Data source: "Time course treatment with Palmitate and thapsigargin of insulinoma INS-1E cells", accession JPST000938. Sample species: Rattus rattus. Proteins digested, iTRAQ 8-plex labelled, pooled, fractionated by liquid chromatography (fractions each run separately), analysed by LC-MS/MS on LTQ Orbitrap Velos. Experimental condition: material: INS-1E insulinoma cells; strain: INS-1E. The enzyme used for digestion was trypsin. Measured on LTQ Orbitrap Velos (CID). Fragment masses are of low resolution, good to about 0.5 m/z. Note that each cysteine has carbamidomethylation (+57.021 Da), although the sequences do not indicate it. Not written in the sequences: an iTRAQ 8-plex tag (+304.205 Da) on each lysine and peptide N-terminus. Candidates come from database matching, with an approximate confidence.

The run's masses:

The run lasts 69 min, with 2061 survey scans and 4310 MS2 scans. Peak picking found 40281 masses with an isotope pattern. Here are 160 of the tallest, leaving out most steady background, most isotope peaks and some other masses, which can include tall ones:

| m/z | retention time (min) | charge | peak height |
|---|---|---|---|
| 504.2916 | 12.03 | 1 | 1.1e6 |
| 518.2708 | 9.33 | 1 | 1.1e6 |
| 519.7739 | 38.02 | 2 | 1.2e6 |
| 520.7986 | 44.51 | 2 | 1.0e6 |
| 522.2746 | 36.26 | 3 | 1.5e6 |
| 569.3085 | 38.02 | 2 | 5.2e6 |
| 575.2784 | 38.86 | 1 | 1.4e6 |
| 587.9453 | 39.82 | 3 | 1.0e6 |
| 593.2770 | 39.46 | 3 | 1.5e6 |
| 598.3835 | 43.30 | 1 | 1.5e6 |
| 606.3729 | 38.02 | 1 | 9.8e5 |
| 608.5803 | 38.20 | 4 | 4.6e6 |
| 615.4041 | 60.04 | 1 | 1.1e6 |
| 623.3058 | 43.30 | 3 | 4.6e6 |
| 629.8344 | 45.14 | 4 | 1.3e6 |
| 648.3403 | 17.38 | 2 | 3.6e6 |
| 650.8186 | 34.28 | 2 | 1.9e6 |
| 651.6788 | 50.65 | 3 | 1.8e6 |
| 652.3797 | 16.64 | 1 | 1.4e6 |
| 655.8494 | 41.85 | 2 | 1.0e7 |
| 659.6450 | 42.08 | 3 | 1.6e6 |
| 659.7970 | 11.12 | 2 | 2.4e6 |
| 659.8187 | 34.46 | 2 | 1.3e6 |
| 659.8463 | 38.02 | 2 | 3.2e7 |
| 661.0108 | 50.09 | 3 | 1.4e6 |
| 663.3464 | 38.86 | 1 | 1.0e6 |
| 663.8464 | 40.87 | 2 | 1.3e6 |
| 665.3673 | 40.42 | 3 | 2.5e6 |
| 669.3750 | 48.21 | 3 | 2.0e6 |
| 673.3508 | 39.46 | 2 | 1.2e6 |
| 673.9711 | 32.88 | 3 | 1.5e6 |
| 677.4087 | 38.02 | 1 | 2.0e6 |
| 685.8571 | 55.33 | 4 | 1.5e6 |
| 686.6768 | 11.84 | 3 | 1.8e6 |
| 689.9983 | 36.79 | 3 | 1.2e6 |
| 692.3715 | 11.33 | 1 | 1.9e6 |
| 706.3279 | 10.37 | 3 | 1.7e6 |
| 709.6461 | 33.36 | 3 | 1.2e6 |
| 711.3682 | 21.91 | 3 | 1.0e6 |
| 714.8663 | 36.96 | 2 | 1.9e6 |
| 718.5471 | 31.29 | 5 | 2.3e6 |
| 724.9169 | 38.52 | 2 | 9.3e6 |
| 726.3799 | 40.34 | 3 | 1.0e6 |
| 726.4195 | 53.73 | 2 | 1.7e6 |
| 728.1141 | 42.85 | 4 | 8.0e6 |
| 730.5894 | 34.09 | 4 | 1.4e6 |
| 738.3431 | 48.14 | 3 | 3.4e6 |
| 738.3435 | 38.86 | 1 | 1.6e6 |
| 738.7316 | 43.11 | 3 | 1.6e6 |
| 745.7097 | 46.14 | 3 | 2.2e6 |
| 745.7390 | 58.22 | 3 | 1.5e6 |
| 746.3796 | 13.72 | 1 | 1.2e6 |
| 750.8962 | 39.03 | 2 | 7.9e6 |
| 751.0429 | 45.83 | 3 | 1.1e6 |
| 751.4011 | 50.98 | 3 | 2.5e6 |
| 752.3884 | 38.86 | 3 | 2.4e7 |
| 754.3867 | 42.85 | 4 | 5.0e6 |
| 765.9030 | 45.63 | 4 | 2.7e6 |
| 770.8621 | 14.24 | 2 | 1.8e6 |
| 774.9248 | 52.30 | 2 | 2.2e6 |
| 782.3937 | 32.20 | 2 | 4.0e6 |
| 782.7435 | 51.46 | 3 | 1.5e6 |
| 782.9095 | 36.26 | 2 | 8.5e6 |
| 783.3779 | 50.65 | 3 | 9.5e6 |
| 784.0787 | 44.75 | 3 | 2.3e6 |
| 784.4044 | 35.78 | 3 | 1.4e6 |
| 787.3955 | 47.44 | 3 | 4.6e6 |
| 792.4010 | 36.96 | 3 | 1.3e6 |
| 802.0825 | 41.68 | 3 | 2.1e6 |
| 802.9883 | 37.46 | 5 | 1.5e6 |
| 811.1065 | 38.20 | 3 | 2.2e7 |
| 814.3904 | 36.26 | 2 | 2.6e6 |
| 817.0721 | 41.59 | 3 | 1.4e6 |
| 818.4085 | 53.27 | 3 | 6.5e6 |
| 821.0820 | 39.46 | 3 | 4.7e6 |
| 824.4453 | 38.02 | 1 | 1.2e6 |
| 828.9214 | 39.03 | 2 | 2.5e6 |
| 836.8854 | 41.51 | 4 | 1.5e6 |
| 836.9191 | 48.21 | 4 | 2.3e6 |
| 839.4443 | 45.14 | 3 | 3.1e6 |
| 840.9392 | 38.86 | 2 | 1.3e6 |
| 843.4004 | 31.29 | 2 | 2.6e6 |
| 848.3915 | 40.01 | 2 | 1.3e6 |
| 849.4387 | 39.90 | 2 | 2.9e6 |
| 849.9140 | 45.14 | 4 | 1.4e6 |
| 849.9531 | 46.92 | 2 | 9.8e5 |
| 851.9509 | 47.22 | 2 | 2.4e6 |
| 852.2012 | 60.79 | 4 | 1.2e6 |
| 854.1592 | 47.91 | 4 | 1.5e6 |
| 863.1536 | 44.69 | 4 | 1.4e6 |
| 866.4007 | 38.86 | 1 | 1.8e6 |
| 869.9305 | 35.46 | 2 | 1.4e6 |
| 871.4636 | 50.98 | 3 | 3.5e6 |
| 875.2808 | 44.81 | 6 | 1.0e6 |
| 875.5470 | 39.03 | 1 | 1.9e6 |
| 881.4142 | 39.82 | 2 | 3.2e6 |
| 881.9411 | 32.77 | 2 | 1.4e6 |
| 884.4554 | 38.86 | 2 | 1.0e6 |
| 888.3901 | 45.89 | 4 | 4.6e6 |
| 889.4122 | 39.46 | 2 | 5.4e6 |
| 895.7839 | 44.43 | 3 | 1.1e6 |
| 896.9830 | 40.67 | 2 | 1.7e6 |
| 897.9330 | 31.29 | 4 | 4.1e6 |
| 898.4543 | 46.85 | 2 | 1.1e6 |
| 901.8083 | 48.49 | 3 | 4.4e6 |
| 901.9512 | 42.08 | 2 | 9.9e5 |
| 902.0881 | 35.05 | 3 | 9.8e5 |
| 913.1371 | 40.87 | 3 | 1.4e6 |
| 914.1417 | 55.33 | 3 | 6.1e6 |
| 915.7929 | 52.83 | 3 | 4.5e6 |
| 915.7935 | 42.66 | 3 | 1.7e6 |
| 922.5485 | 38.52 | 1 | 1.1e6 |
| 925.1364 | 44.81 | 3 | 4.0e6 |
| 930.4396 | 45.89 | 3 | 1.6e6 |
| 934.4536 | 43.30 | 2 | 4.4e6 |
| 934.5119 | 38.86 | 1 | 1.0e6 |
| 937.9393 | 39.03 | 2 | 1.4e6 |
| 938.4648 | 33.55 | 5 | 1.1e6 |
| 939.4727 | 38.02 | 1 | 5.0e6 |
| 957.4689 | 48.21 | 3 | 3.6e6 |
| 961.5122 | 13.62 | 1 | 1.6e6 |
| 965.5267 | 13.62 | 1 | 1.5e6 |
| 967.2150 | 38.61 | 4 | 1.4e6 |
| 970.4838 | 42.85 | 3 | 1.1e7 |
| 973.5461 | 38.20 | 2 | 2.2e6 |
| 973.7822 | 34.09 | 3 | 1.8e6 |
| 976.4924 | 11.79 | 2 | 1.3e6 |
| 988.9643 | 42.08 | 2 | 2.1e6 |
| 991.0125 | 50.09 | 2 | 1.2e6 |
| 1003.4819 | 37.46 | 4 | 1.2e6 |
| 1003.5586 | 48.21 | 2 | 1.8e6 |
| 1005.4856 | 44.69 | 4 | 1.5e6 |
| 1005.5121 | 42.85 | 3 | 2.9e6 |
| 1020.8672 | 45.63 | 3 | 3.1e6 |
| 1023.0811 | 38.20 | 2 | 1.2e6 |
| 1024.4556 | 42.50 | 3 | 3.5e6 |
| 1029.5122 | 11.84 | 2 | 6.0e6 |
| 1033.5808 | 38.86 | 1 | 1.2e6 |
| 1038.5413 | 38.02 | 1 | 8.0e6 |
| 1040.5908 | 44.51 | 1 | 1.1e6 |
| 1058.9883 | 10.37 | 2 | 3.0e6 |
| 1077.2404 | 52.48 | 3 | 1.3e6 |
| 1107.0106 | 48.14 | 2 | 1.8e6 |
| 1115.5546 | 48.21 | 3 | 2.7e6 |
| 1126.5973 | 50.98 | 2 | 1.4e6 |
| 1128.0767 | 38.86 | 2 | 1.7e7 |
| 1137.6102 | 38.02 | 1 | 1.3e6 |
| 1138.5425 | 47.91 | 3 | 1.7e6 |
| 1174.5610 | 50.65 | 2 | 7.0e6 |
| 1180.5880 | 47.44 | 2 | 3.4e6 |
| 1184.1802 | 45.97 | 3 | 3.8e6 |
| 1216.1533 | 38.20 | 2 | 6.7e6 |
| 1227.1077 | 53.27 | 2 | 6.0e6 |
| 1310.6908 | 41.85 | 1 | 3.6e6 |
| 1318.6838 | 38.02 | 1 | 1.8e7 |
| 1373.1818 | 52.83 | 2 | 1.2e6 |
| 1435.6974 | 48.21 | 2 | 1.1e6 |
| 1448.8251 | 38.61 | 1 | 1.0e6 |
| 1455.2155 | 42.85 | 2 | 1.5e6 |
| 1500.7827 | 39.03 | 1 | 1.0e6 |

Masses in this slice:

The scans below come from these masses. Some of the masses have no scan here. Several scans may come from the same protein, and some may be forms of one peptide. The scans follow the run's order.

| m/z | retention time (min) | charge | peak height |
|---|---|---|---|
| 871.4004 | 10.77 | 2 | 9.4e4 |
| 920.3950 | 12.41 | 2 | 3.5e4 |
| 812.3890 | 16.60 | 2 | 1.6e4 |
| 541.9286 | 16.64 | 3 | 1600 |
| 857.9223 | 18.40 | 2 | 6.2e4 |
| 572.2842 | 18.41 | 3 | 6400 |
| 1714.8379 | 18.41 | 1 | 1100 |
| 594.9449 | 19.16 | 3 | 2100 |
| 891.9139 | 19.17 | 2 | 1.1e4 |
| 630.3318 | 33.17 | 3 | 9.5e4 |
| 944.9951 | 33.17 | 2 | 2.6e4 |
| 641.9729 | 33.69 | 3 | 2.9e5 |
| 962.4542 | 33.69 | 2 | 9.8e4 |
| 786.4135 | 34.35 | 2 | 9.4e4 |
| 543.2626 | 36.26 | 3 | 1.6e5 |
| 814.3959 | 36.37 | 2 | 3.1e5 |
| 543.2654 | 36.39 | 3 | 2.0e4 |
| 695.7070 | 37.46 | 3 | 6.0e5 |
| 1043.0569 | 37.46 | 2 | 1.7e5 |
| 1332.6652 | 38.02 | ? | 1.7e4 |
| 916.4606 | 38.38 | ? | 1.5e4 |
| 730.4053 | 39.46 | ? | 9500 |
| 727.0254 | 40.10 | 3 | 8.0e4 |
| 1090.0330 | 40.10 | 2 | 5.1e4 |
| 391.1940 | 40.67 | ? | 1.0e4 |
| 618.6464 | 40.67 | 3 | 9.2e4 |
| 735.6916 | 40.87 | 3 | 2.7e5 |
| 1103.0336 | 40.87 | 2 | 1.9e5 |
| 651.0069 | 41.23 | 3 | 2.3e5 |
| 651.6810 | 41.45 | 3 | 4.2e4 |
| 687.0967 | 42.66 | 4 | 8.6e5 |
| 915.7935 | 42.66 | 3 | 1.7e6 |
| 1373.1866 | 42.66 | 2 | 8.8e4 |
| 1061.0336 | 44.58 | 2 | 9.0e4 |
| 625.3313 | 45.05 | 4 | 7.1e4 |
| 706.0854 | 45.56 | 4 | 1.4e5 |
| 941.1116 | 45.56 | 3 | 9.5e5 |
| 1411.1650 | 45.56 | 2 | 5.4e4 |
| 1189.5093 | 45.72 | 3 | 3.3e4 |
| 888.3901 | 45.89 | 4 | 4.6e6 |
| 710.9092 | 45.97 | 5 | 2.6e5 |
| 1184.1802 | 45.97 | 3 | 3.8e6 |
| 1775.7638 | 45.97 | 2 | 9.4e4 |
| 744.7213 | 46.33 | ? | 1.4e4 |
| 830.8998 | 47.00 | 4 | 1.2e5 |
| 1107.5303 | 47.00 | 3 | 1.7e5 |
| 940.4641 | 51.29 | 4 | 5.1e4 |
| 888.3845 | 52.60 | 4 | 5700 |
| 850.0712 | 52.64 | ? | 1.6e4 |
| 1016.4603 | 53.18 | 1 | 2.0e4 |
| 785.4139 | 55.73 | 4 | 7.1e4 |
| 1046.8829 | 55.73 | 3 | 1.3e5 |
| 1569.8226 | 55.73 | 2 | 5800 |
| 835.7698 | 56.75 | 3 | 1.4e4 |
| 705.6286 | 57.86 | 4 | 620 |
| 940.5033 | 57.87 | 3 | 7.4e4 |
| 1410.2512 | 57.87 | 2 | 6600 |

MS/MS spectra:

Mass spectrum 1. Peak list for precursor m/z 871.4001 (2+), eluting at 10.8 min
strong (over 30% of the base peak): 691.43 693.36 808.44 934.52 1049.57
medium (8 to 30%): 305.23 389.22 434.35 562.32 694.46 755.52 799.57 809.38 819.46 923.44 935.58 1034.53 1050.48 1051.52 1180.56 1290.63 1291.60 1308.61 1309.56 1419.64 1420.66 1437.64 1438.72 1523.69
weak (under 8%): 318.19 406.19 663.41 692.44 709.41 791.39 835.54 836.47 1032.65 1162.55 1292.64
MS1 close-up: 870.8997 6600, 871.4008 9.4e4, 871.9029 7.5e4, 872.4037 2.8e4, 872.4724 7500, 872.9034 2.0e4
Candidates:
* EQEQDDSTVACR | secure, 99%
Protein: Lysine-specific demethylase (Kdm3b, A0A8I5ZXX2, Rattus norvegicus)
Fragment annotation:
y6	693.36
b6	1049.57
y7	808.44
b5	934.52
b3	691.43
b1	434.35
y6 isotope	694.46
b6 isotope	1050.48
y7 isotope	809.38
b5 isotope	935.58
y11	1308.61
y9	1051.52
b4	819.46
y11-NH3	1291.60
b2	562.32
y8	923.44
y11-H2O	1290.63
y9-NH3	1034.53
y11 isotope	1309.56
y3-NH3	389.22
y10	1180.56
b3 isotope	692.44
a3	663.41
y10-H2O	1162.55
y3	406.19
y2-NH3	318.19
b6-NH3	1032.65
y11-NH3 isotope	1292.64

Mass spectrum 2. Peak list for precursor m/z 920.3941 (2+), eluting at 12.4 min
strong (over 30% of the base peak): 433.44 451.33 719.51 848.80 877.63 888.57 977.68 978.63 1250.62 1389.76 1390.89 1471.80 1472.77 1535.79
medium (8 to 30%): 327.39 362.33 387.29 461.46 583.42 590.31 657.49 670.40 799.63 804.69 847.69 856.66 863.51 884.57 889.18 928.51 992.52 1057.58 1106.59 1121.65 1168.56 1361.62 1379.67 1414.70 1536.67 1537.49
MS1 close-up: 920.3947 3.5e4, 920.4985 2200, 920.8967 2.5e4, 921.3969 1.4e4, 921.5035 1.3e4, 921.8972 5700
Candidates:
* GVEEEEED(-h2o)GEM(ox)RE | uncertain, 50%
* GVEEEEEDGE(-h2o)M(ox)RE | outside chance, 35%
Protein: Small nuclear ribonucleoprotein F (Snrpf, A6IFZ1, Rattus norvegicus)
Fragment annotation, assuming the first:
b10	1389.76
b10 isotope	1390.89
a2	433.44
b6	977.68
y3	451.33
y10	1250.62
b4	719.51
b7	1106.59
b1	362.33
y11	1379.67
y8	992.52
y9	1121.65
b2	461.46
y7	863.51
y11-H2O	1361.62

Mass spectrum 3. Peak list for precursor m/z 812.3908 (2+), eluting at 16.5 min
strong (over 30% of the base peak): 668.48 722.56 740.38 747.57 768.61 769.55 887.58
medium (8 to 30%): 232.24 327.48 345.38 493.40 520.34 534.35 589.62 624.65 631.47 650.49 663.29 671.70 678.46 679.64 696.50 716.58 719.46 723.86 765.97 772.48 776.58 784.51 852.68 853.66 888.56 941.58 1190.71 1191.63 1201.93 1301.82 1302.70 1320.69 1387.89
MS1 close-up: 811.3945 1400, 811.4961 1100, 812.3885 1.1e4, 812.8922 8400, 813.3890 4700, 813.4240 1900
Candidates:
* ESTDDESNPLGR | probable, 90%
Protein: E3 ubiquitin-protein ligase TRIP12 (Trip12, F1LP64, Rattus norvegicus)
Fragment annotation:
y8	887.58
b5	852.68
y11	1190.71
y8 isotope	888.56
b5 isotope	853.66
y3-H2O	327.48
y11 isotope	1191.63
b4-H2O	719.46
y7	772.48
y2	232.24
y3	345.38
a2	493.40

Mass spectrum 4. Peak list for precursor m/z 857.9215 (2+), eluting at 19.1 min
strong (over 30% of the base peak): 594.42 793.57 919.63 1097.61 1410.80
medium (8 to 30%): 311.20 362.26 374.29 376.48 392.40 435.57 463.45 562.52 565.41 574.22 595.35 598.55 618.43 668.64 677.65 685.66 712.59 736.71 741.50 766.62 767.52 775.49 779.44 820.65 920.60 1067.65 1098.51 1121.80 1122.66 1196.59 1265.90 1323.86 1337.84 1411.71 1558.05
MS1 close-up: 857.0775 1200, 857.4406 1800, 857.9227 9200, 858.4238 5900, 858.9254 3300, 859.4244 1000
Candidates:
* SSDSDVSDVSAVSR | probable, 90%
Protein: Regulating synaptic membrane exocytosis protein 2 (Rims2, Q9JIS1, Rattus norvegicus)
Fragment annotation:
y9	919.63
b3	594.42
b8	1097.61
y11	1121.80
b9	1196.59
y11 isotope	1122.66
y8	820.65
b8 isotope	1098.51
y13	1323.86
y9 isotope	920.60
y6	618.43
b1	392.40
b3 isotope	595.35

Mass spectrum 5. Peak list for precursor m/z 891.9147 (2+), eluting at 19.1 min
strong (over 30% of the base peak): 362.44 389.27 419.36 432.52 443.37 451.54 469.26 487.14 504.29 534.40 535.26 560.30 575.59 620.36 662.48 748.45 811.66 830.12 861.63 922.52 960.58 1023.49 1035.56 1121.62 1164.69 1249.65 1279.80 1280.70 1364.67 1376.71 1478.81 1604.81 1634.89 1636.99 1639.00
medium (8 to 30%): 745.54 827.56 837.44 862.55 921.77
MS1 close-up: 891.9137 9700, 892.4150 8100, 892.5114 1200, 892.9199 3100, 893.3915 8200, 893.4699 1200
Candidates:
* NDECVLEDNSQR | secure, 99%
Protein: Microtubule-actin cross-linking factor 1 (Macf1, D3ZHV2, Rattus norvegicus)
Fragment annotation:
b7	1164.69
b1	419.36
y10	1249.65
y4	504.29
y6	748.45
b5	922.52
y7	861.63
b6	1035.56
b2	534.40
y8	960.58
b9-NH3	1376.71
y11	1364.67
b8	1279.80
y7 isotope	862.55

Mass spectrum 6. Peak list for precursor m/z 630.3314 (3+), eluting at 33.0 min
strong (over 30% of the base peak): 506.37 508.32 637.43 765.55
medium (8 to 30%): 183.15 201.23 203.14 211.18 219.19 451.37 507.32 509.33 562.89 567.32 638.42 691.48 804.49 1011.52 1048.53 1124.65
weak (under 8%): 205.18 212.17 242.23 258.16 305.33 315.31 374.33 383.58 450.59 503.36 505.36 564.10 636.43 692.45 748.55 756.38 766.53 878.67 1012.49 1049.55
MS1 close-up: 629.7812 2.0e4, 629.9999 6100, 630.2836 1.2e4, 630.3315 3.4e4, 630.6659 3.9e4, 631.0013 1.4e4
Candidates:
* N(deam)FSDNQLQEGK | probable, 90%
* NFSDN(deam)QLQEGK | outside chance, 5%
Protein: Transgelin-2 (Tagln2, Q5XFX0, Rattus norvegicus)
Fragment annotation, assuming the first:
y2	508.32
y3	637.43
b6++	506.37
y4	765.55
b7++	562.89
y1	451.37
b6	1011.52
b9++	691.48
y2 isotope	509.33
b2	567.32
y3 isotope	638.42
b7	1124.65
b6 isotope	1012.49
y4 isotope	766.53
y4-NH3	748.55
y5	878.67
b3-H2O	636.43

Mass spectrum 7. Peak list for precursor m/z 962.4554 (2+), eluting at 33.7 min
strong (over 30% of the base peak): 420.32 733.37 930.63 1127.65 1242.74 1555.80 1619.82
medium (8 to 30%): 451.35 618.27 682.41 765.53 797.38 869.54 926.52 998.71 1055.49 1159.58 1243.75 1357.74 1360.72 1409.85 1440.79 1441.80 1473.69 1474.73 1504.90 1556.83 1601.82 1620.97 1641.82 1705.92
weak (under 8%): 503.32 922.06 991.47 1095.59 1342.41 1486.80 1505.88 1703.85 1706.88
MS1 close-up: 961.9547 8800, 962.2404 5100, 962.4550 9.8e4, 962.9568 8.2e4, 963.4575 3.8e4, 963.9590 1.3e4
Candidates:
* DM(ox)DDEESW(diox)IK | probable, 90%
Protein: Spectrin alpha chain, non-erythrocytic 1 (Sptan1, P16086, Rattus norvegicus)
Fragment annotation:
b1	420.32
y6	1127.65
y7	1242.74
y1	451.35
b4	797.38
y4	869.54
b3	682.41
y7 isotope	1243.75
b9	1473.69
b6	1055.49
y8	1357.74
b8	1360.72
y9	1504.90
y5	998.71
b5	926.52
b9 isotope	1474.73
y3-NH3	765.53
y9 isotope	1505.88
y9-H2O	1486.80

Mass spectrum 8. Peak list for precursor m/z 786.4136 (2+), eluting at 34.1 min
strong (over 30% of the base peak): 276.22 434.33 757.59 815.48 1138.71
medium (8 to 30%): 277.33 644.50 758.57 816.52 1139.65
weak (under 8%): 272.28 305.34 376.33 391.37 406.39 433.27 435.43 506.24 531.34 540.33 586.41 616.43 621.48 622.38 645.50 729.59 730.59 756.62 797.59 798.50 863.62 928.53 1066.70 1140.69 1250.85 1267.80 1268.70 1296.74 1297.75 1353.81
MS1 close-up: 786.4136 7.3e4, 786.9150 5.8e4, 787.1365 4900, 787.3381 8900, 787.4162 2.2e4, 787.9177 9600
Candidates:
* EPLLPPDDDTR | secure, 99%
Protein: Cadherin-1 (Cdh1, Q9R0T4, Rattus norvegicus)
Fragment annotation:
y2	276.22
b1	434.33
y10	1138.71
y7	815.48
b4	757.59
y10 isotope	1139.65
y7 isotope	816.52
b3	644.50
b4 isotope	758.57
y4	506.24
b1 isotope	435.43
a4	729.59
b9	1296.74
b9 isotope	1297.75
b7	1066.70
y8	928.53
y3	391.37
a1	406.39
a3	616.43
b3 isotope	645.50
b2	531.34

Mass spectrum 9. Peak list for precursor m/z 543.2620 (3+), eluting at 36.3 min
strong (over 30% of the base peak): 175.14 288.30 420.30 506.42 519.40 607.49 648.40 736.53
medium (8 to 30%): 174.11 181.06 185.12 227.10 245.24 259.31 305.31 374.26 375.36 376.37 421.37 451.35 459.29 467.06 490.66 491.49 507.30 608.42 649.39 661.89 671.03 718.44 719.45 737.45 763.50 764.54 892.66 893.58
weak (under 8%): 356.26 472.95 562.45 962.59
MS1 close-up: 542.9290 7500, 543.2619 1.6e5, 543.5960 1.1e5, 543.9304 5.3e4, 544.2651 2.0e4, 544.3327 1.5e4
Candidates:
* DVEDEETW(diox)IR | probable, 90%
Protein: Spectrin alpha chain, non-erythrocytic 1 (Sptan1, P16086, Rattus norvegicus)
Fragment annotation:
b1	420.30
y1	175.14
y4	607.49
y2	288.30
b3	648.40
y3	506.42
b2	519.40
y5	736.53
b9-H2O++ or y5-H2O	718.44
b4	763.50
b1 isotope	421.37
b3 isotope	649.39
b8++	671.03
b8-H2O++	661.89
y7++	490.66
y4 isotope	608.42
y5 isotope	737.45
y3 isotope	507.30
b4 isotope	764.54
y7-H2O	962.59

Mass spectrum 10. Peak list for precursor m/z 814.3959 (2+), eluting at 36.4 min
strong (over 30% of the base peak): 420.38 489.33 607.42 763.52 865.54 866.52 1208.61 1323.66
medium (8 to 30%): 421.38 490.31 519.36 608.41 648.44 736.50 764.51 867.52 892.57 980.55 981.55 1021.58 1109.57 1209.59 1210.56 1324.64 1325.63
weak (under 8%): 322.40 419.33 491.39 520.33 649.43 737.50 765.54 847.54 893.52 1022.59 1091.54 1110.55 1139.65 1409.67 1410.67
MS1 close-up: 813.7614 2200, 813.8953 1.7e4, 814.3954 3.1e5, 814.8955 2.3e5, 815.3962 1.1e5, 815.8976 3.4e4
Same neutral mass as scan 9, in a different charge state and at about the same time. The peaks in common include scan 9's b1, b2, b3, b4, y4 and y5.
Candidates:
* DVEDEETW(diox)IR | probable, 85%
Protein: Spectrin alpha chain, non-erythrocytic 1 (Sptan1, P16086, Rattus norvegicus)
Fragment annotation:
b1	420.38
y6	865.54
b4	763.52
y9	1208.61
y3-NH3	489.33
y4	607.42
y6 isotope	866.52
y9 isotope	1209.59
b3	648.44
y7	980.55
b2	519.36
y5	736.50
b4 isotope	764.51
y8	1109.57
b1 isotope	421.38
b5	892.57
b6	1021.58
y4 isotope	608.41
y7 isotope	981.55
y3-NH3 isotope	490.31
y8 isotope	1110.55
y5 isotope	737.50
b3 isotope	649.43
y6-H2O	847.54
b6 isotope	1022.59
b5 isotope	893.52
y8-H2O	1091.54
b2 isotope	520.33

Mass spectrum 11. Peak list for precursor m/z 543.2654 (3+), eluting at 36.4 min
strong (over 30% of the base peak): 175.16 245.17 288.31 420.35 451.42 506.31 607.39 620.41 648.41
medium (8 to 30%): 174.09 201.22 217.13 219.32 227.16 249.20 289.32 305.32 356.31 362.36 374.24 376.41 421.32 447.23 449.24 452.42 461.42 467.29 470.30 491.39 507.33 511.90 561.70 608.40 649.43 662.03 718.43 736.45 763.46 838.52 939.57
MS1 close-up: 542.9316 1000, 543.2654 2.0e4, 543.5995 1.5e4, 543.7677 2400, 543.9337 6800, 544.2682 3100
Same neutral mass as scan 10, at another charge and at about the same time. Shared peaks include scan 10's b1, b3, b4, y4 and y5.
Candidates:
* DVEDEETW(diox)IR | probable, 90%
Protein: Spectrin alpha chain, non-erythrocytic 1 (Sptan1, P16086, Rattus norvegicus)
Fragment annotation:
b1	420.35
y2	288.31
b3	648.41
y1	175.16
y4	607.39
y3	506.31
a3	620.41
a2	491.39
b4	763.46
b9-H2O++ or y5-H2O	718.43
y5	736.45
b1 isotope	421.32
y4 isotope	608.40
y3 isotope	507.33
b3 isotope	649.43
b7++	561.70
b8-H2O++	662.03

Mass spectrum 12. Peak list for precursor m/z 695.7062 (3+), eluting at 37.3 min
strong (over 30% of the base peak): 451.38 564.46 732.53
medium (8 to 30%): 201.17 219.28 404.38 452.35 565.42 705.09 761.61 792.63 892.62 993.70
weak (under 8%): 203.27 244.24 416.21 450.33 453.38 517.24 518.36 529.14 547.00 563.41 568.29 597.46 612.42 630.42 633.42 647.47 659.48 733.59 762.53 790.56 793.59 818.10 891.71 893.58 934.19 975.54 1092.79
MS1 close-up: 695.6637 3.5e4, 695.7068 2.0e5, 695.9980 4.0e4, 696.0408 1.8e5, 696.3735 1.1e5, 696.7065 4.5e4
Candidates:
* VNDVCTN(deam)GQDLIK | probable, 95%
Protein: Spectrin alpha chain, non-erythrocytic 1 (Sptan1, P16086, Rattus norvegicus)
Fragment annotation:
y1	451.38
y2	564.46
b4	732.53
b5	892.62
y2 isotope	565.42
b11++	761.61
y1 isotope	452.35
y4	792.63
b1	404.38
b10++	705.09
b6	993.70
b4 isotope	733.59
b3	633.42
b2	518.36
y7++	547.00
y3-H2O	659.48
y8++	597.46
b5 isotope	893.58
b12++	818.10
y7	1092.79
b6-H2O	975.54
y4 isotope	793.59
b9++	647.47

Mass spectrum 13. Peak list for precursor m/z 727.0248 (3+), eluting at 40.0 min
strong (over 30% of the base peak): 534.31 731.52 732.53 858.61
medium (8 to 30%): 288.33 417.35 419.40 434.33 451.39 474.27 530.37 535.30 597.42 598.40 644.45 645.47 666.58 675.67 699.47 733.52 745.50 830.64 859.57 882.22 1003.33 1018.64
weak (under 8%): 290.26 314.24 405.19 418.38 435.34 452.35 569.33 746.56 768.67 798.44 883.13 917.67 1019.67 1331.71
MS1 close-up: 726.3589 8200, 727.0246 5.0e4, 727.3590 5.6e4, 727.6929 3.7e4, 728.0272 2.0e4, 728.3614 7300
Candidates:
* NDPNLCEDSVSNLELR | secure, 99%
Protein: Kinetochore associated 1 (Kntc1, A0A8I6G9X6, Rattus norvegicus)
Fragment annotation:
y6	731.52
y6 isotope	732.53
b2	534.31
b5	858.61
y5	644.45
y2	288.33
b4	745.50
b1	419.40
y3	417.35
b5 isotope	859.57
b13++	882.22
y4	530.37
b9++	675.67
y5 isotope	645.47
b6	1018.64
b9-H2O++	666.58
b15++	1003.33
y7	830.64
b2 isotope	535.30
b9-H2O	1331.71
b4 isotope	746.56
b11++	768.67
y8	917.67
y3 isotope	418.38
b6 isotope	1019.67

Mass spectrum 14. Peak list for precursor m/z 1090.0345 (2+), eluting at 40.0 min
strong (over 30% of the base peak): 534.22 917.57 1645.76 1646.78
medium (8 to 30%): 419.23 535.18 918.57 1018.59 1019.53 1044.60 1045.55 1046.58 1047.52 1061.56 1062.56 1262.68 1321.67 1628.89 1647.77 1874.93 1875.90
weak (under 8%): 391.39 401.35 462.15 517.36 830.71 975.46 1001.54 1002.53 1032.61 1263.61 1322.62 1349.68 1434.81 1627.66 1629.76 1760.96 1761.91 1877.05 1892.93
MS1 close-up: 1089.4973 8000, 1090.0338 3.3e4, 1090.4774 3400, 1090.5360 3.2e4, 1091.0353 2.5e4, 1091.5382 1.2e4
Same neutral mass as scan 13, in a different charge state and at about the same time. The peaks in common include scan 13's b1, b2, b6 and y8.
Candidates:
* NDPNLCEDSVSNLELR | secure, 99%
Protein: Kinetochore associated 1 (Kntc1, A0A8I6G9X6, Rattus norvegicus)
Fragment annotation:
y14	1645.76
y14 isotope	1646.78
b2	534.22
y8	917.57
b6	1018.59
b1	419.23
y8 isotope	918.57
b8	1262.68
b2 isotope	535.18
y14-NH3	1628.89
y11	1321.67
b14-NH3	1874.93
b14-NH3 isotope	1875.90
a1	391.39
y9	1032.61
y11 isotope	1322.62
b6-NH3	1001.54
b2-NH3	517.36
b8 isotope	1263.61
y15	1760.96
y14-H2O	1627.66
y12	1434.81
y14-NH3 isotope	1629.76
y15 isotope	1761.91
b9	1349.68

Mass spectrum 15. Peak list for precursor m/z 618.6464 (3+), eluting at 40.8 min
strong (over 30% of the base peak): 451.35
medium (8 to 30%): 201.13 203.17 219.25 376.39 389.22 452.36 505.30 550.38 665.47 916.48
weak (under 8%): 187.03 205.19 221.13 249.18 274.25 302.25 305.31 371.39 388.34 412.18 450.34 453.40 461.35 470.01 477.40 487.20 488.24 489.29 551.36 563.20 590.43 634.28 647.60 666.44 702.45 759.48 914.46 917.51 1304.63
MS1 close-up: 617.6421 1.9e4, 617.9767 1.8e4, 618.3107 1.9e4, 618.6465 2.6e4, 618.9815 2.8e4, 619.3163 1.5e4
Candidates: not identified

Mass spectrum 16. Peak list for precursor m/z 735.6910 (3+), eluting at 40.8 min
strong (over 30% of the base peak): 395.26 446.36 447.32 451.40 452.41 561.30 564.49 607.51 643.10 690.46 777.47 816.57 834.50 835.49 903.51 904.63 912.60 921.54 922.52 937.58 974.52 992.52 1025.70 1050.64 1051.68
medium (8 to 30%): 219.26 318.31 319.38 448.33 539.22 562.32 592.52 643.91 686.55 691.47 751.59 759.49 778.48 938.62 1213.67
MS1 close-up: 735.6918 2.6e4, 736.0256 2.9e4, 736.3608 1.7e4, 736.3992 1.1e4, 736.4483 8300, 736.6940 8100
Candidates:
* FSPDGELYASGSEDGTLR | secure, 99%
Protein: Serine-threonine kinase receptor-associated protein (Strap, Q5XIG8, Rattus norvegicus)
Fragment annotation:
y8	834.50
b1	452.41
b7	1050.64
y5	561.30
y7	777.47
b7 isotope	1051.68
b9++	643.10
b6	937.58
y9	921.54
y6	690.46
y8 isotope	835.49
y10	992.52
y4	446.36
y6 isotope	691.47
y7 isotope	778.48
b6 isotope	938.62
b10++	686.55
y7-H2O	759.49
y5 isotope	562.32
b8	1213.67
b4	751.59

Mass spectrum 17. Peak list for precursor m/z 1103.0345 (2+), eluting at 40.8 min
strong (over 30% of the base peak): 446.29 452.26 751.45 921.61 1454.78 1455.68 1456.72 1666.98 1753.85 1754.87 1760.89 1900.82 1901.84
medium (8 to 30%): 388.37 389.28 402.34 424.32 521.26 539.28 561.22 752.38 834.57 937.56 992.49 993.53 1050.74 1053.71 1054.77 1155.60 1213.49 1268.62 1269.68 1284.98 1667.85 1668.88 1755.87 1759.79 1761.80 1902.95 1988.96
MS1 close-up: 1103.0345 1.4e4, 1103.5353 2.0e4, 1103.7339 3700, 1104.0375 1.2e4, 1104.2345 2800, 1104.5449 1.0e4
The same neutral mass as scan 16, at another charge and at about the same time. Shared peaks include scan 16's b6, b7, b8, y4, y5, y8, y9 and y10.
Candidates:
* FSPDGELYASGSEDGTLR | secure, 99%
Protein: Serine-threonine kinase receptor-associated protein (Strap, Q5XIG8, Rattus norvegicus)
Fragment annotation:
y14	1454.78
y14 isotope	1455.68
y4	446.29
y17	1753.85
y17 isotope	1754.87
y16	1666.98
b1	452.26
b14 isotope	1760.89
b4	751.45
y9	921.61
b14	1759.79
y16 isotope	1667.85
y10	992.49
y12	1268.62
b6	937.56
b8	1213.49
y10 isotope	993.53
b2-H2O	521.26
b2	539.28
y12 isotope	1269.68
y5	561.22
b7	1050.74
a1	424.32
y11	1155.60
y8	834.57
b4 isotope	752.38

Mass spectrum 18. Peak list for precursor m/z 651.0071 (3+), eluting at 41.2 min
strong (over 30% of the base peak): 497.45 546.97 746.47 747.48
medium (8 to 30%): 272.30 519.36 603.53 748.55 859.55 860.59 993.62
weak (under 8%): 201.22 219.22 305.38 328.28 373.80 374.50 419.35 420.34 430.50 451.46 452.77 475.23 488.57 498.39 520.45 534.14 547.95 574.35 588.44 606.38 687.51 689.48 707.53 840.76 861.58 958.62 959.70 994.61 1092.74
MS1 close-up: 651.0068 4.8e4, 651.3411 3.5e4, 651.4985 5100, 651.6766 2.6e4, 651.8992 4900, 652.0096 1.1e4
Candidates:
* DVSTSQAVLPDDFPR | secure, 99%
Protein: Insulin-like growth factor 2 (Igf2, P01346, Rattus norvegicus)
Fragment annotation:
y6	746.47
y6 isotope	747.48
b7++	497.45
b8++	546.97
y7	859.55
b2	519.36
b9++	603.53
b7	993.62
y7 isotope	860.59
y2	272.30
b1	420.34
y6++	373.80
b8	1092.74
y3	419.35
b13++	840.76
y7++	430.50
y8	958.62
b4-H2O	689.48
b4	707.53
b3	606.38
b7 isotope	994.61
b3-H2O	588.44
y8 isotope	959.70
b2 isotope	520.45

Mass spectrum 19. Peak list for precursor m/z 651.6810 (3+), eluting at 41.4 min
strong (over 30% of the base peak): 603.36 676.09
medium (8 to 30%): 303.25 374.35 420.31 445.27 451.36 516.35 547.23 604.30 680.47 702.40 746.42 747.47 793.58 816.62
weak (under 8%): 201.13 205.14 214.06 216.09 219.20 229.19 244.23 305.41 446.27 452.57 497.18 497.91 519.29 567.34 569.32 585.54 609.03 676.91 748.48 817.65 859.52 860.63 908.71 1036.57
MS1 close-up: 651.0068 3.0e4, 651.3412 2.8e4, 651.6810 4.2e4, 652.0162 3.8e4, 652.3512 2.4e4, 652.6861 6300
Candidates:
* N(deam)FILDQTNVSAAAQR | secure, 99%
Protein: Heterogeneous nuclear ribonucleoprotein U (Hnrnpu, Q6IMY8, Rattus norvegicus)
Fragment annotation:
y6	603.36
b9++	676.09
y4	445.27
y5	516.35
y6 isotope	604.30
y3	374.35
b3	680.47
y8	816.62
y7	702.40
b1	420.31
y2	303.25
b4	793.58
b7++	569.32
b2	567.34
y8 isotope	817.65
y4 isotope	446.27
b5	908.71
b6	1036.57

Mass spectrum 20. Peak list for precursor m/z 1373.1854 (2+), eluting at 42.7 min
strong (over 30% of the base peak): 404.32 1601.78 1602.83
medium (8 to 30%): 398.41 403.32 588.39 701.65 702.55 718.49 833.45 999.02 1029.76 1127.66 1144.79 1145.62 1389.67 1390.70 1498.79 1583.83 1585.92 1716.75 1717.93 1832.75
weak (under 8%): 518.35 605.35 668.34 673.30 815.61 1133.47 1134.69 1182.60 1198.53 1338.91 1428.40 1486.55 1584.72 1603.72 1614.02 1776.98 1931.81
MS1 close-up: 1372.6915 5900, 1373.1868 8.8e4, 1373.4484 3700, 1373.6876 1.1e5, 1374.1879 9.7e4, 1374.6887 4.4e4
Candidates:
* VIAINVDDPDAANYHDISDVER | secure, 99%
Protein: inorganic diphosphatase (Ppa1, Q499R7, Rattus norvegicus)
Fragment annotation:
y14	1601.78
y14 isotope	1602.83
b1	404.32
b8	1144.79
y3	403.32
y12	1389.67
y15	1716.75
b4	701.65
b7	1029.76
y6	718.49
b8-NH3	1127.66
y12 isotope	1390.70
b3	588.39
y7	833.45
y15 isotope	1717.93
y14-H2O	1583.83
b12	1498.79
y13-H2O	1486.55
b10-H2O	1338.91
y5	605.35
y4	518.35
b5	815.61
y9	1133.47

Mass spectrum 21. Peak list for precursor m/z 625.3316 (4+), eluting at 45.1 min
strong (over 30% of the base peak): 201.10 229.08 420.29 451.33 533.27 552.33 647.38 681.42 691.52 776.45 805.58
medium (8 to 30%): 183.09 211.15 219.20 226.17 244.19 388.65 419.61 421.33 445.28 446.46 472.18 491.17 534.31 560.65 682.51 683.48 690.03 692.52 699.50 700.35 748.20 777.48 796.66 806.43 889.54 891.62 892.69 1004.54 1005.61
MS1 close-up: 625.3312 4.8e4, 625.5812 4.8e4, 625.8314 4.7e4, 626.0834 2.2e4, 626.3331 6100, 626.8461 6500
Candidates: no reliable match

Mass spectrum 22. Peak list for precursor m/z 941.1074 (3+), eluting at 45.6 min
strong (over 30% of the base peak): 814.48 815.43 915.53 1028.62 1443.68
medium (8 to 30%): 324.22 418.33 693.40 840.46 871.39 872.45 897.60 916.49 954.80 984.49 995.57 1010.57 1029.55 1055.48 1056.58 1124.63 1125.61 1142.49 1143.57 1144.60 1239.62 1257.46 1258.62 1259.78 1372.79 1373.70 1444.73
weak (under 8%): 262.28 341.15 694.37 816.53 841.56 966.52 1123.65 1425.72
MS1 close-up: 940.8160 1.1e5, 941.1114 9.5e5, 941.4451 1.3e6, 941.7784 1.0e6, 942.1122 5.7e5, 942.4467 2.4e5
Candidates:
* LCDFGSASHVADNDITPY(ph)LVSR | probable, 95%
Protein: Serine/threonine-protein kinase PRP4 homolog (Prp4k, Q5RKH1, Rattus norvegicus)
Fragment annotation:
y6	814.48
y7	915.53
y12	1443.68
y6 isotope	815.43
y8	1028.62
b3	693.40
y9	1143.57
y8 isotope	1029.55
b14++ or b5	897.60
b8-H2O	1124.63
b8	1142.49
y12 isotope	1444.73
b7	1055.48
b8-H2O isotope	1125.61
y7 isotope	916.49
y10	1257.46
b1	418.33
y9 isotope	1144.60
b4 or y14++	840.46
b16-H2O++	995.57
y10 isotope	1258.62
b6	984.49
b7 isotope	1056.58
y11	1372.79
y8-H2O	1010.57
y10-H2O	1239.62
b6-H2O	966.52
b3 isotope	694.37
y2	262.28
y12-H2O	1425.72

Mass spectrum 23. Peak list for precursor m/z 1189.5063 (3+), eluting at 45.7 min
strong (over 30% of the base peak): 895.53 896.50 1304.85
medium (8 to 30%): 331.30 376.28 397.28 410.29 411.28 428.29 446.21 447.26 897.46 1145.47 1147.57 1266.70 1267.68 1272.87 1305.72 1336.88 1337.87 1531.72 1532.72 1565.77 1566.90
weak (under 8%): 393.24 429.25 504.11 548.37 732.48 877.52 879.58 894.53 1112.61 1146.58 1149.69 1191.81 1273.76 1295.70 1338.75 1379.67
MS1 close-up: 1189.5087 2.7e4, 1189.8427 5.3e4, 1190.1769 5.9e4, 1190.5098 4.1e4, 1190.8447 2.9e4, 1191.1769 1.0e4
Candidates:
* AQP(ox)YDPNFYDETYDYGGFTM(diox)MFDDRR | outside chance, 35%
Protein: Heterogeneous nuclear ribonucleoprotein K (Hnrnpk, P61980, Rattus norvegicus), if the peptide is right
Fragment annotation:
b5	895.53
b5 isotope	896.50
y3-H2O	428.29
y3	446.21
b1	376.28
y21++	1336.88
b10	1531.72
b10 isotope	1532.72
y2	331.30
y3 isotope	447.26
y14-H2O++	894.53
y13+++	548.37
b2	504.11
b5-H2O	877.52

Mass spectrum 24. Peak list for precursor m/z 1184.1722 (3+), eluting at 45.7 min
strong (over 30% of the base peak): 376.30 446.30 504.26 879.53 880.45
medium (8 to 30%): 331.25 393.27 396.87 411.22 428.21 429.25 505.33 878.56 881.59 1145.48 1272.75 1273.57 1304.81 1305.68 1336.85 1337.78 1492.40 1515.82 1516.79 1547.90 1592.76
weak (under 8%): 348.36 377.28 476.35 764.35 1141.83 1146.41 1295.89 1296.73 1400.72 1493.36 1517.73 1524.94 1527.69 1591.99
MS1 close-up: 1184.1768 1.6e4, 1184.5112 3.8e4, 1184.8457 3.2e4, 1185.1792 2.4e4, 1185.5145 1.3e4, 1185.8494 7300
Candidates:
* AQPYDPNFYDETYDYGGFTM(ox)M(ox)FDDRR | probable, 90%
Protein: Heterogeneous nuclear ribonucleoprotein K (Hnrnpk, P61980, Rattus norvegicus)
Fragment annotation:
b5	879.53
b1	376.30
b2	504.26
b5 isotope	880.45
y3	446.30
y6++ or y3-H2O	428.21
y21++	1336.85
y2	331.25
b10	1515.82
b10 isotope	1516.79
b2 isotope	505.33
b9	1400.72
b1 isotope	377.28
a2	476.35
a1	348.36
y12	1527.69

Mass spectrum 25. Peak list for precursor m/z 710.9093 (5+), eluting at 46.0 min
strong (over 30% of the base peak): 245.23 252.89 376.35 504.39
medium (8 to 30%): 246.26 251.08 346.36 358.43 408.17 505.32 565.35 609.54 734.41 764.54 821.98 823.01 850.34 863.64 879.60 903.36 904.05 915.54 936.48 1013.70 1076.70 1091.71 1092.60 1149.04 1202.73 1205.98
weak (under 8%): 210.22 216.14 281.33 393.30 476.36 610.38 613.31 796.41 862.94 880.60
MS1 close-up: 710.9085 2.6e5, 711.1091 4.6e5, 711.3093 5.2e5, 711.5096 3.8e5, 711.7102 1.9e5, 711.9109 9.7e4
The same neutral mass as scan 24, in a different charge state and at about the same time. Recurring here: that scan's b1, b2 and b5.
Candidates:
* AQPYDPNFYDETYDYGGFTM(ox)M(ox)FDDRR | probable, 90%
Protein: Heterogeneous nuclear ribonucleoprotein K (Hnrnpk, P61980, Rattus norvegicus)
Fragment annotation:
b2	504.39
b1	376.35
b2++	252.89
b11++	823.01
b5	879.60
y14++	903.36
b4	764.54
y13++	821.98
b2 isotope	505.32
a2	476.36
b5 isotope	880.60
y4++	281.33

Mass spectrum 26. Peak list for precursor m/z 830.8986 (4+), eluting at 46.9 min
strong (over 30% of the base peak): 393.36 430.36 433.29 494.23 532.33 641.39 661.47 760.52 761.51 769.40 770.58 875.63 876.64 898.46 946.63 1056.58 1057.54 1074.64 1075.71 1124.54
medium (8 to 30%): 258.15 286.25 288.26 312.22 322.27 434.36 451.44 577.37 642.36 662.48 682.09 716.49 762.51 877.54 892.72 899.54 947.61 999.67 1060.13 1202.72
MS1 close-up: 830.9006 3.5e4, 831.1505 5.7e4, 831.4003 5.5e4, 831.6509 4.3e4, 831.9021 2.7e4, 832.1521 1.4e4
Candidates:
* QVEVDAQQCM(ox)LEILDTAGTEQFTAM(ox)R | secure, 99%
Protein: Ras-related protein Rap-1b (Rap1b, Q62636, Rattus norvegicus)
Fragment annotation:
b3	661.47
b5	875.63
b4	760.52
b2	532.33
y9	1056.58
b1	433.29
y4	494.23
b6	946.63
y5	641.39
y6	769.40
y7	898.46
y3	393.36
b7	1074.64
b5 isotope	876.64
b4 isotope	761.51
y9 isotope	1057.54
b7 isotope	1075.71
b6 isotope	947.61
y7 isotope	899.54
y5 isotope	642.36
b8	1202.72
b3 isotope	662.48
y18++	1060.13
b1 isotope	434.36
b9++	682.09
y8	999.67
y2	322.27

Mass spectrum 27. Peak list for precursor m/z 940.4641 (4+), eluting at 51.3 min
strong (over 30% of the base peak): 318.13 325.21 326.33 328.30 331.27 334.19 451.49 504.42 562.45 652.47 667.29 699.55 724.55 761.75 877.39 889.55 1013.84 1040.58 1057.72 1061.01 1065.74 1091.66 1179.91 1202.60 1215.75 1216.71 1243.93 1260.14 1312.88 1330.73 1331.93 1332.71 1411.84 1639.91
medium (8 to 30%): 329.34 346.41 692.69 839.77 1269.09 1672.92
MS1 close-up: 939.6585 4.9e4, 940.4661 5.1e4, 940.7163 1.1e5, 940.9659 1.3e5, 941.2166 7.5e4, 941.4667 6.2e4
Candidates:
* LFSASEFEDPIVGEDTECANSM(ox)GLFLQK | probable, 90%
Protein: Squalene synthase (Fdft1, A0A8I6GF68, Rattus norvegicus)
Fragment annotation:
y1	451.49
b9	1330.73
b12	1639.91
b3	652.47
b8	1215.75
y8	1243.93
y3	692.69
y4	839.77

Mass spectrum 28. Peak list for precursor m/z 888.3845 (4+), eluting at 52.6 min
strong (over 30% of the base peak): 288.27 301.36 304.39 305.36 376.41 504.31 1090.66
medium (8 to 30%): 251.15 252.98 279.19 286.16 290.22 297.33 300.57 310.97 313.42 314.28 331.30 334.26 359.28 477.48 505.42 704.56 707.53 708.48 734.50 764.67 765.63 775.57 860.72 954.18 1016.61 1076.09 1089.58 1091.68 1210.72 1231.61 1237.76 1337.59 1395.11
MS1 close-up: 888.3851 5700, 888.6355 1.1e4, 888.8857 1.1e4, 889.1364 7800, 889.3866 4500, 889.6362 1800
The same neutral mass as scan 25, at another charge, but 7 min later. Recurring here: that scan's b1, b2 and b2++.
Candidates:
* AQPYDPNFYDETYDYGGFTM(ox)M(ox)FDDRR | probable, 90%
Protein: Heterogeneous nuclear ribonucleoprotein K (Hnrnpk, P61980, Rattus norvegicus)
Fragment annotation:
b2	504.31
b3++	301.36
b7	1090.66
b1	376.41
b8	1237.76
y12++ or b4	764.67
y2	331.30
b2++	252.98
b7 isotope	1091.68
y17++	1076.09
y2-NH3	314.28
y5	708.48
y2-H2O	313.42
b2 isotope	505.42
y15++	954.18
y24+++	1016.61

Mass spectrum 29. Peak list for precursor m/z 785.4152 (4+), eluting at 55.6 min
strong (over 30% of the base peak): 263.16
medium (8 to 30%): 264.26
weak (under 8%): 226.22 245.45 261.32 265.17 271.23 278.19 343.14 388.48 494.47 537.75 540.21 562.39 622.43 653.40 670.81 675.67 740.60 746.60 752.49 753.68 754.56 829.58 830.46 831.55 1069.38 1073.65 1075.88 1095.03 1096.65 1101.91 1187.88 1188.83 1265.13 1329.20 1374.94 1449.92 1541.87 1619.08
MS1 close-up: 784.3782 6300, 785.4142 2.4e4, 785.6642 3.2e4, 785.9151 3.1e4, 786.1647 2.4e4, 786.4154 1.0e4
Candidates:
* FFDDPM(ox)LLELAKQDVVLNYPM(ox) | probable, 90%
Protein: 116 kDa U5 small nuclear ribonucleoprotein component (Eftud2, F1LM66, Rattus norvegicus)
Fragment annotation:
y2	263.16
b4	829.58
y6	752.49
y5	653.40
b6	1073.65
y6 isotope	753.68
b10	1541.87
b4 isotope	830.46

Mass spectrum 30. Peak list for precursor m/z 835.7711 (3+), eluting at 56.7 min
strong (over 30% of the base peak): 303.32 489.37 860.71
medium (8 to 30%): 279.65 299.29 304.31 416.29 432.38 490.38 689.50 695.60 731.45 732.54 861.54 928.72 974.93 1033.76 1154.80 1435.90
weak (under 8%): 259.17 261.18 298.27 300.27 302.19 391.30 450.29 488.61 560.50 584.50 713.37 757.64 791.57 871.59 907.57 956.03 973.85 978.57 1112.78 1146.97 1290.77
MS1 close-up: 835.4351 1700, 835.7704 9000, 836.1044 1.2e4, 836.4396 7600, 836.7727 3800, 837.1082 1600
Candidates:
* IAAETDQIGSEIIEELGEQR | secure, 99%
Protein: Vesicle transport through interaction with t-SNAREs homolog 1B (Vti1b, P58200, Rattus norvegicus)
Fragment annotation:
y2	303.32
y4	489.37
y7	860.71
b7	1033.76
y7 isotope	861.54
y6	731.45
y3	432.38
y4 isotope	490.38
b4	689.50
y6 isotope	732.54
y5-H2O	584.50
b3	560.50
y17++	973.85
b10	1290.77

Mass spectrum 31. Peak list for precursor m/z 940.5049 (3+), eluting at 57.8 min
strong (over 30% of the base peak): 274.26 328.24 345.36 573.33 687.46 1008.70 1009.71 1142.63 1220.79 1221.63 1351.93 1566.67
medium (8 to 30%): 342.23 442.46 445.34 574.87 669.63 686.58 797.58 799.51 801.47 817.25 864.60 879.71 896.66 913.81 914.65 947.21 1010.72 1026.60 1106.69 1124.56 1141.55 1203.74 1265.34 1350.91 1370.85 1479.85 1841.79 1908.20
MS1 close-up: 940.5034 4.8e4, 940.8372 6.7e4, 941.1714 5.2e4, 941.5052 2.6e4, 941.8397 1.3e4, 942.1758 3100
Candidates:
* TSGDTLELVEESLDLNLLNNAVR | secure, 99%
Protein: Nucleoporin 160 (Nup160, D3ZBL6, Rattus norvegicus)
Fragment annotation:
y3-NH3	328.24
b9	1220.79
y2	274.26
y5	573.33
b7 or y9-H2O	1008.70
y3	345.36
b9 isotope	1221.63
y6	686.58
y4-NH3	442.46
y8	913.81
y10	1141.55
b18++	1124.56
y7	799.51
y9	1026.60
y8-NH3	896.66
b6	879.71

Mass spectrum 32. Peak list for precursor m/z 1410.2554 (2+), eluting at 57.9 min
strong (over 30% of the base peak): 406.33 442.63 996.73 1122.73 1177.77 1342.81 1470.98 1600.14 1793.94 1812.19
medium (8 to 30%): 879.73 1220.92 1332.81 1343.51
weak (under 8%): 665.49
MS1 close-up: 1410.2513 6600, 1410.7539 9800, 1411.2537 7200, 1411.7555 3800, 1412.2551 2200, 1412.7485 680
Candidates:
* TSGDTLELVEESLDLNLLNNAVR | probable, 90%
Protein: Nucleoporin 160 (Nup160, D3ZBL6, Rattus norvegicus)
Fragment annotation:
b14	1793.94
y14	1600.14
y16	1812.19
y13	1470.98
b1	406.33
b6	879.73
b10-NH3	1332.81
b9	1220.92
b4	665.49

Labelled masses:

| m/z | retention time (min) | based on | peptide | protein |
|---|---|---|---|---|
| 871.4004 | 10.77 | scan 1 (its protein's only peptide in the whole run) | EQEQDDSTVACR | Kdm3b (rests on one peptide) |
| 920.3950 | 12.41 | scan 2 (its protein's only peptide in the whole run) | GVEEEEED(-h2o)GEM(ox)RE (site uncertain) | Snrpf (rests on one peptide) |
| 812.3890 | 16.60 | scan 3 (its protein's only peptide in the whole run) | ESTDDESNPLGR | Trip12 (rests on one peptide) |
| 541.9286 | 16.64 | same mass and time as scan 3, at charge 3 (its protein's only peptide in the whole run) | ESTDDESNPLGR | Trip12 (rests on one peptide) |
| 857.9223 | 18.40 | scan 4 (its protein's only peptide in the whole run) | SSDSDVSDVSAVSR | Rims2 (rests on one peptide) |
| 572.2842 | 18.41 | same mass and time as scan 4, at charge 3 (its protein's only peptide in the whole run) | SSDSDVSDVSAVSR | Rims2 (rests on one peptide) |
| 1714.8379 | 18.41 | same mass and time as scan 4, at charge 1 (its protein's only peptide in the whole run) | SSDSDVSDVSAVSR | Rims2 (rests on one peptide) |
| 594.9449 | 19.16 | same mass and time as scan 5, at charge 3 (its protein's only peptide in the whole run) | NDECVLEDNSQR | Macf1 (rests on one peptide) |
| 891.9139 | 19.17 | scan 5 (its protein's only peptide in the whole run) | NDECVLEDNSQR | Macf1 (rests on one peptide) |
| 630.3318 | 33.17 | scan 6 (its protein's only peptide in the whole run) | N(deam)FSDNQLQEGK (site uncertain) | Tagln2 (rests on one peptide) |
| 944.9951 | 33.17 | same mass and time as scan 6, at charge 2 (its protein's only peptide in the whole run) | N(deam)FSDNQLQEGK (site uncertain) | Tagln2 (rests on one peptide) |
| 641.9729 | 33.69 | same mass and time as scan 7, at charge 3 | DM(ox)DDEESW(diox)IK | Sptan1 |
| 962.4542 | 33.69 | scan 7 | DM(ox)DDEESW(diox)IK | Sptan1 |
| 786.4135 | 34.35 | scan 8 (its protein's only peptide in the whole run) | EPLLPPDDDTR | Cdh1 (rests on one peptide) |
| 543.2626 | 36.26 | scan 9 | DVEDEETW(diox)IR | Sptan1 |
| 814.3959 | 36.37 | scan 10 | DVEDEETW(diox)IR | Sptan1 |
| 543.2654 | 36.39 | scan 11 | DVEDEETW(diox)IR | Sptan1 |
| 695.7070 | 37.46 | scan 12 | VNDVCTN(deam)GQDLIK | Sptan1 |
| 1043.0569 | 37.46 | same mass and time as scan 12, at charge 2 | VNDVCTN(deam)GQDLIK | Sptan1 |
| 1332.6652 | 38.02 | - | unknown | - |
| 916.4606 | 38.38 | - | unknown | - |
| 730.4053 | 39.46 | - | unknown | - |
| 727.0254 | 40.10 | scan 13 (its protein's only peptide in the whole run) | NDPNLCEDSVSNLELR | Kntc1 (rests on one peptide) |
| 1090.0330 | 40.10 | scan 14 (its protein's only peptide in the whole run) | NDPNLCEDSVSNLELR | Kntc1 (rests on one peptide) |
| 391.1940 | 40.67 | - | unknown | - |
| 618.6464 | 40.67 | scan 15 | unknown | - |
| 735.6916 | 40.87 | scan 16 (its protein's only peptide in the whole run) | FSPDGELYASGSEDGTLR | Strap (rests on one peptide) |
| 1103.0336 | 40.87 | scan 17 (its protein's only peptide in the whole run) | FSPDGELYASGSEDGTLR | Strap (rests on one peptide) |
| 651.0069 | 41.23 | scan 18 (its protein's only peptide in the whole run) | DVSTSQAVLPDDFPR | Igf2 (rests on one peptide) |
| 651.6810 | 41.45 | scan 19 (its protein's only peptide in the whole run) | N(deam)FILDQTNVSAAAQR | Hnrnpu (rests on one peptide) |
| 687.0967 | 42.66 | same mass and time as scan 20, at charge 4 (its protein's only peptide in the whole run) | VIAINVDDPDAANYHDISDVER | Ppa1 (rests on one peptide) |
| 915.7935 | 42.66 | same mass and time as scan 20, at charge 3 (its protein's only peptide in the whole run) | VIAINVDDPDAANYHDISDVER | Ppa1 (rests on one peptide) |
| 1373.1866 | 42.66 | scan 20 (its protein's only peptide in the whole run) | VIAINVDDPDAANYHDISDVER | Ppa1 (rests on one peptide) |
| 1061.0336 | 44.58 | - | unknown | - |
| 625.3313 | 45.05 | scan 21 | unknown | - |
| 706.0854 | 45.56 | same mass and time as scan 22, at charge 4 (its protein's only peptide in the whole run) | LCDFGSASHVADNDITPY(ph)LVSR | Prp4k (rests on one peptide) |
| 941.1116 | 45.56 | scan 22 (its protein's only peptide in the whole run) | LCDFGSASHVADNDITPY(ph)LVSR | Prp4k (rests on one peptide) |
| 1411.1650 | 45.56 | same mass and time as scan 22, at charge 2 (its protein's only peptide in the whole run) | LCDFGSASHVADNDITPY(ph)LVSR | Prp4k (rests on one peptide) |
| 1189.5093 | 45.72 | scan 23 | AQP(ox)YDPNFYDETYDYGGFTM(diox)MFDDRR (only a guess) | Hnrnpk, if the peptide is right |
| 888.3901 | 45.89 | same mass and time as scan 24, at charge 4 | AQPYDPNFYDETYDYGGFTM(ox)M(ox)FDDRR | Hnrnpk |
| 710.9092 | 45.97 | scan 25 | AQPYDPNFYDETYDYGGFTM(ox)M(ox)FDDRR | Hnrnpk |
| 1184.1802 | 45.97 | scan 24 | AQPYDPNFYDETYDYGGFTM(ox)M(ox)FDDRR | Hnrnpk |
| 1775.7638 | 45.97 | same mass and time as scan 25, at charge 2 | AQPYDPNFYDETYDYGGFTM(ox)M(ox)FDDRR | Hnrnpk |
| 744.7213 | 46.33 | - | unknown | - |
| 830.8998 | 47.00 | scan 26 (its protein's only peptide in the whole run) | QVEVDAQQCM(ox)LEILDTAGTEQFTAM(ox)R | Rap1b (rests on one peptide) |
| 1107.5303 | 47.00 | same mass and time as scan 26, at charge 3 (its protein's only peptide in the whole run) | QVEVDAQQCM(ox)LEILDTAGTEQFTAM(ox)R | Rap1b (rests on one peptide) |
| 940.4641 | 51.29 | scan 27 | LFSASEFEDPIVGEDTECANSM(ox)GLFLQK | Fdft1 |
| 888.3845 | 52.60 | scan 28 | AQPYDPNFYDETYDYGGFTM(ox)M(ox)FDDRR | Hnrnpk |
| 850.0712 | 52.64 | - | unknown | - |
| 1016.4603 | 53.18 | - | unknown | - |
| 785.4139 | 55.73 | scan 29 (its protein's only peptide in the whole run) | FFDDPM(ox)LLELAKQDVVLNYPM(ox) | Eftud2 (rests on one peptide) |
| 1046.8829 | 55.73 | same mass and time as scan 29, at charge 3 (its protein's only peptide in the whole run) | FFDDPM(ox)LLELAKQDVVLNYPM(ox) | Eftud2 (rests on one peptide) |
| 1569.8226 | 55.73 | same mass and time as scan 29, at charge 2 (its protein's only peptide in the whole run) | FFDDPM(ox)LLELAKQDVVLNYPM(ox) | Eftud2 (rests on one peptide) |
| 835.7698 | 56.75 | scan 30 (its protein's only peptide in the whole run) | IAAETDQIGSEIIEELGEQR | Vti1b (rests on one peptide) |
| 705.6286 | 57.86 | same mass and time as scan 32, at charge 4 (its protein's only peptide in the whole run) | TSGDTLELVEESLDLNLLNNAVR | Nup160 (rests on one peptide) |
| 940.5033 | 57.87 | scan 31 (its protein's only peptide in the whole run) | TSGDTLELVEESLDLNLLNNAVR | Nup160 (rests on one peptide) |
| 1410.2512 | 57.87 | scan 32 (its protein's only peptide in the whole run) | TSGDTLELVEESLDLNLLNNAVR | Nup160 (rests on one peptide) |

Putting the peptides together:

- Scans 7, 9, 10, 11 and 12: 3 peptides of Spectrin alpha chain, non-erythrocytic 1 (Sptan1, P16086, Rattus norvegicus). These scans cover residues 792-801, 1772-1781 and 1926-1938 of its 2472 residues.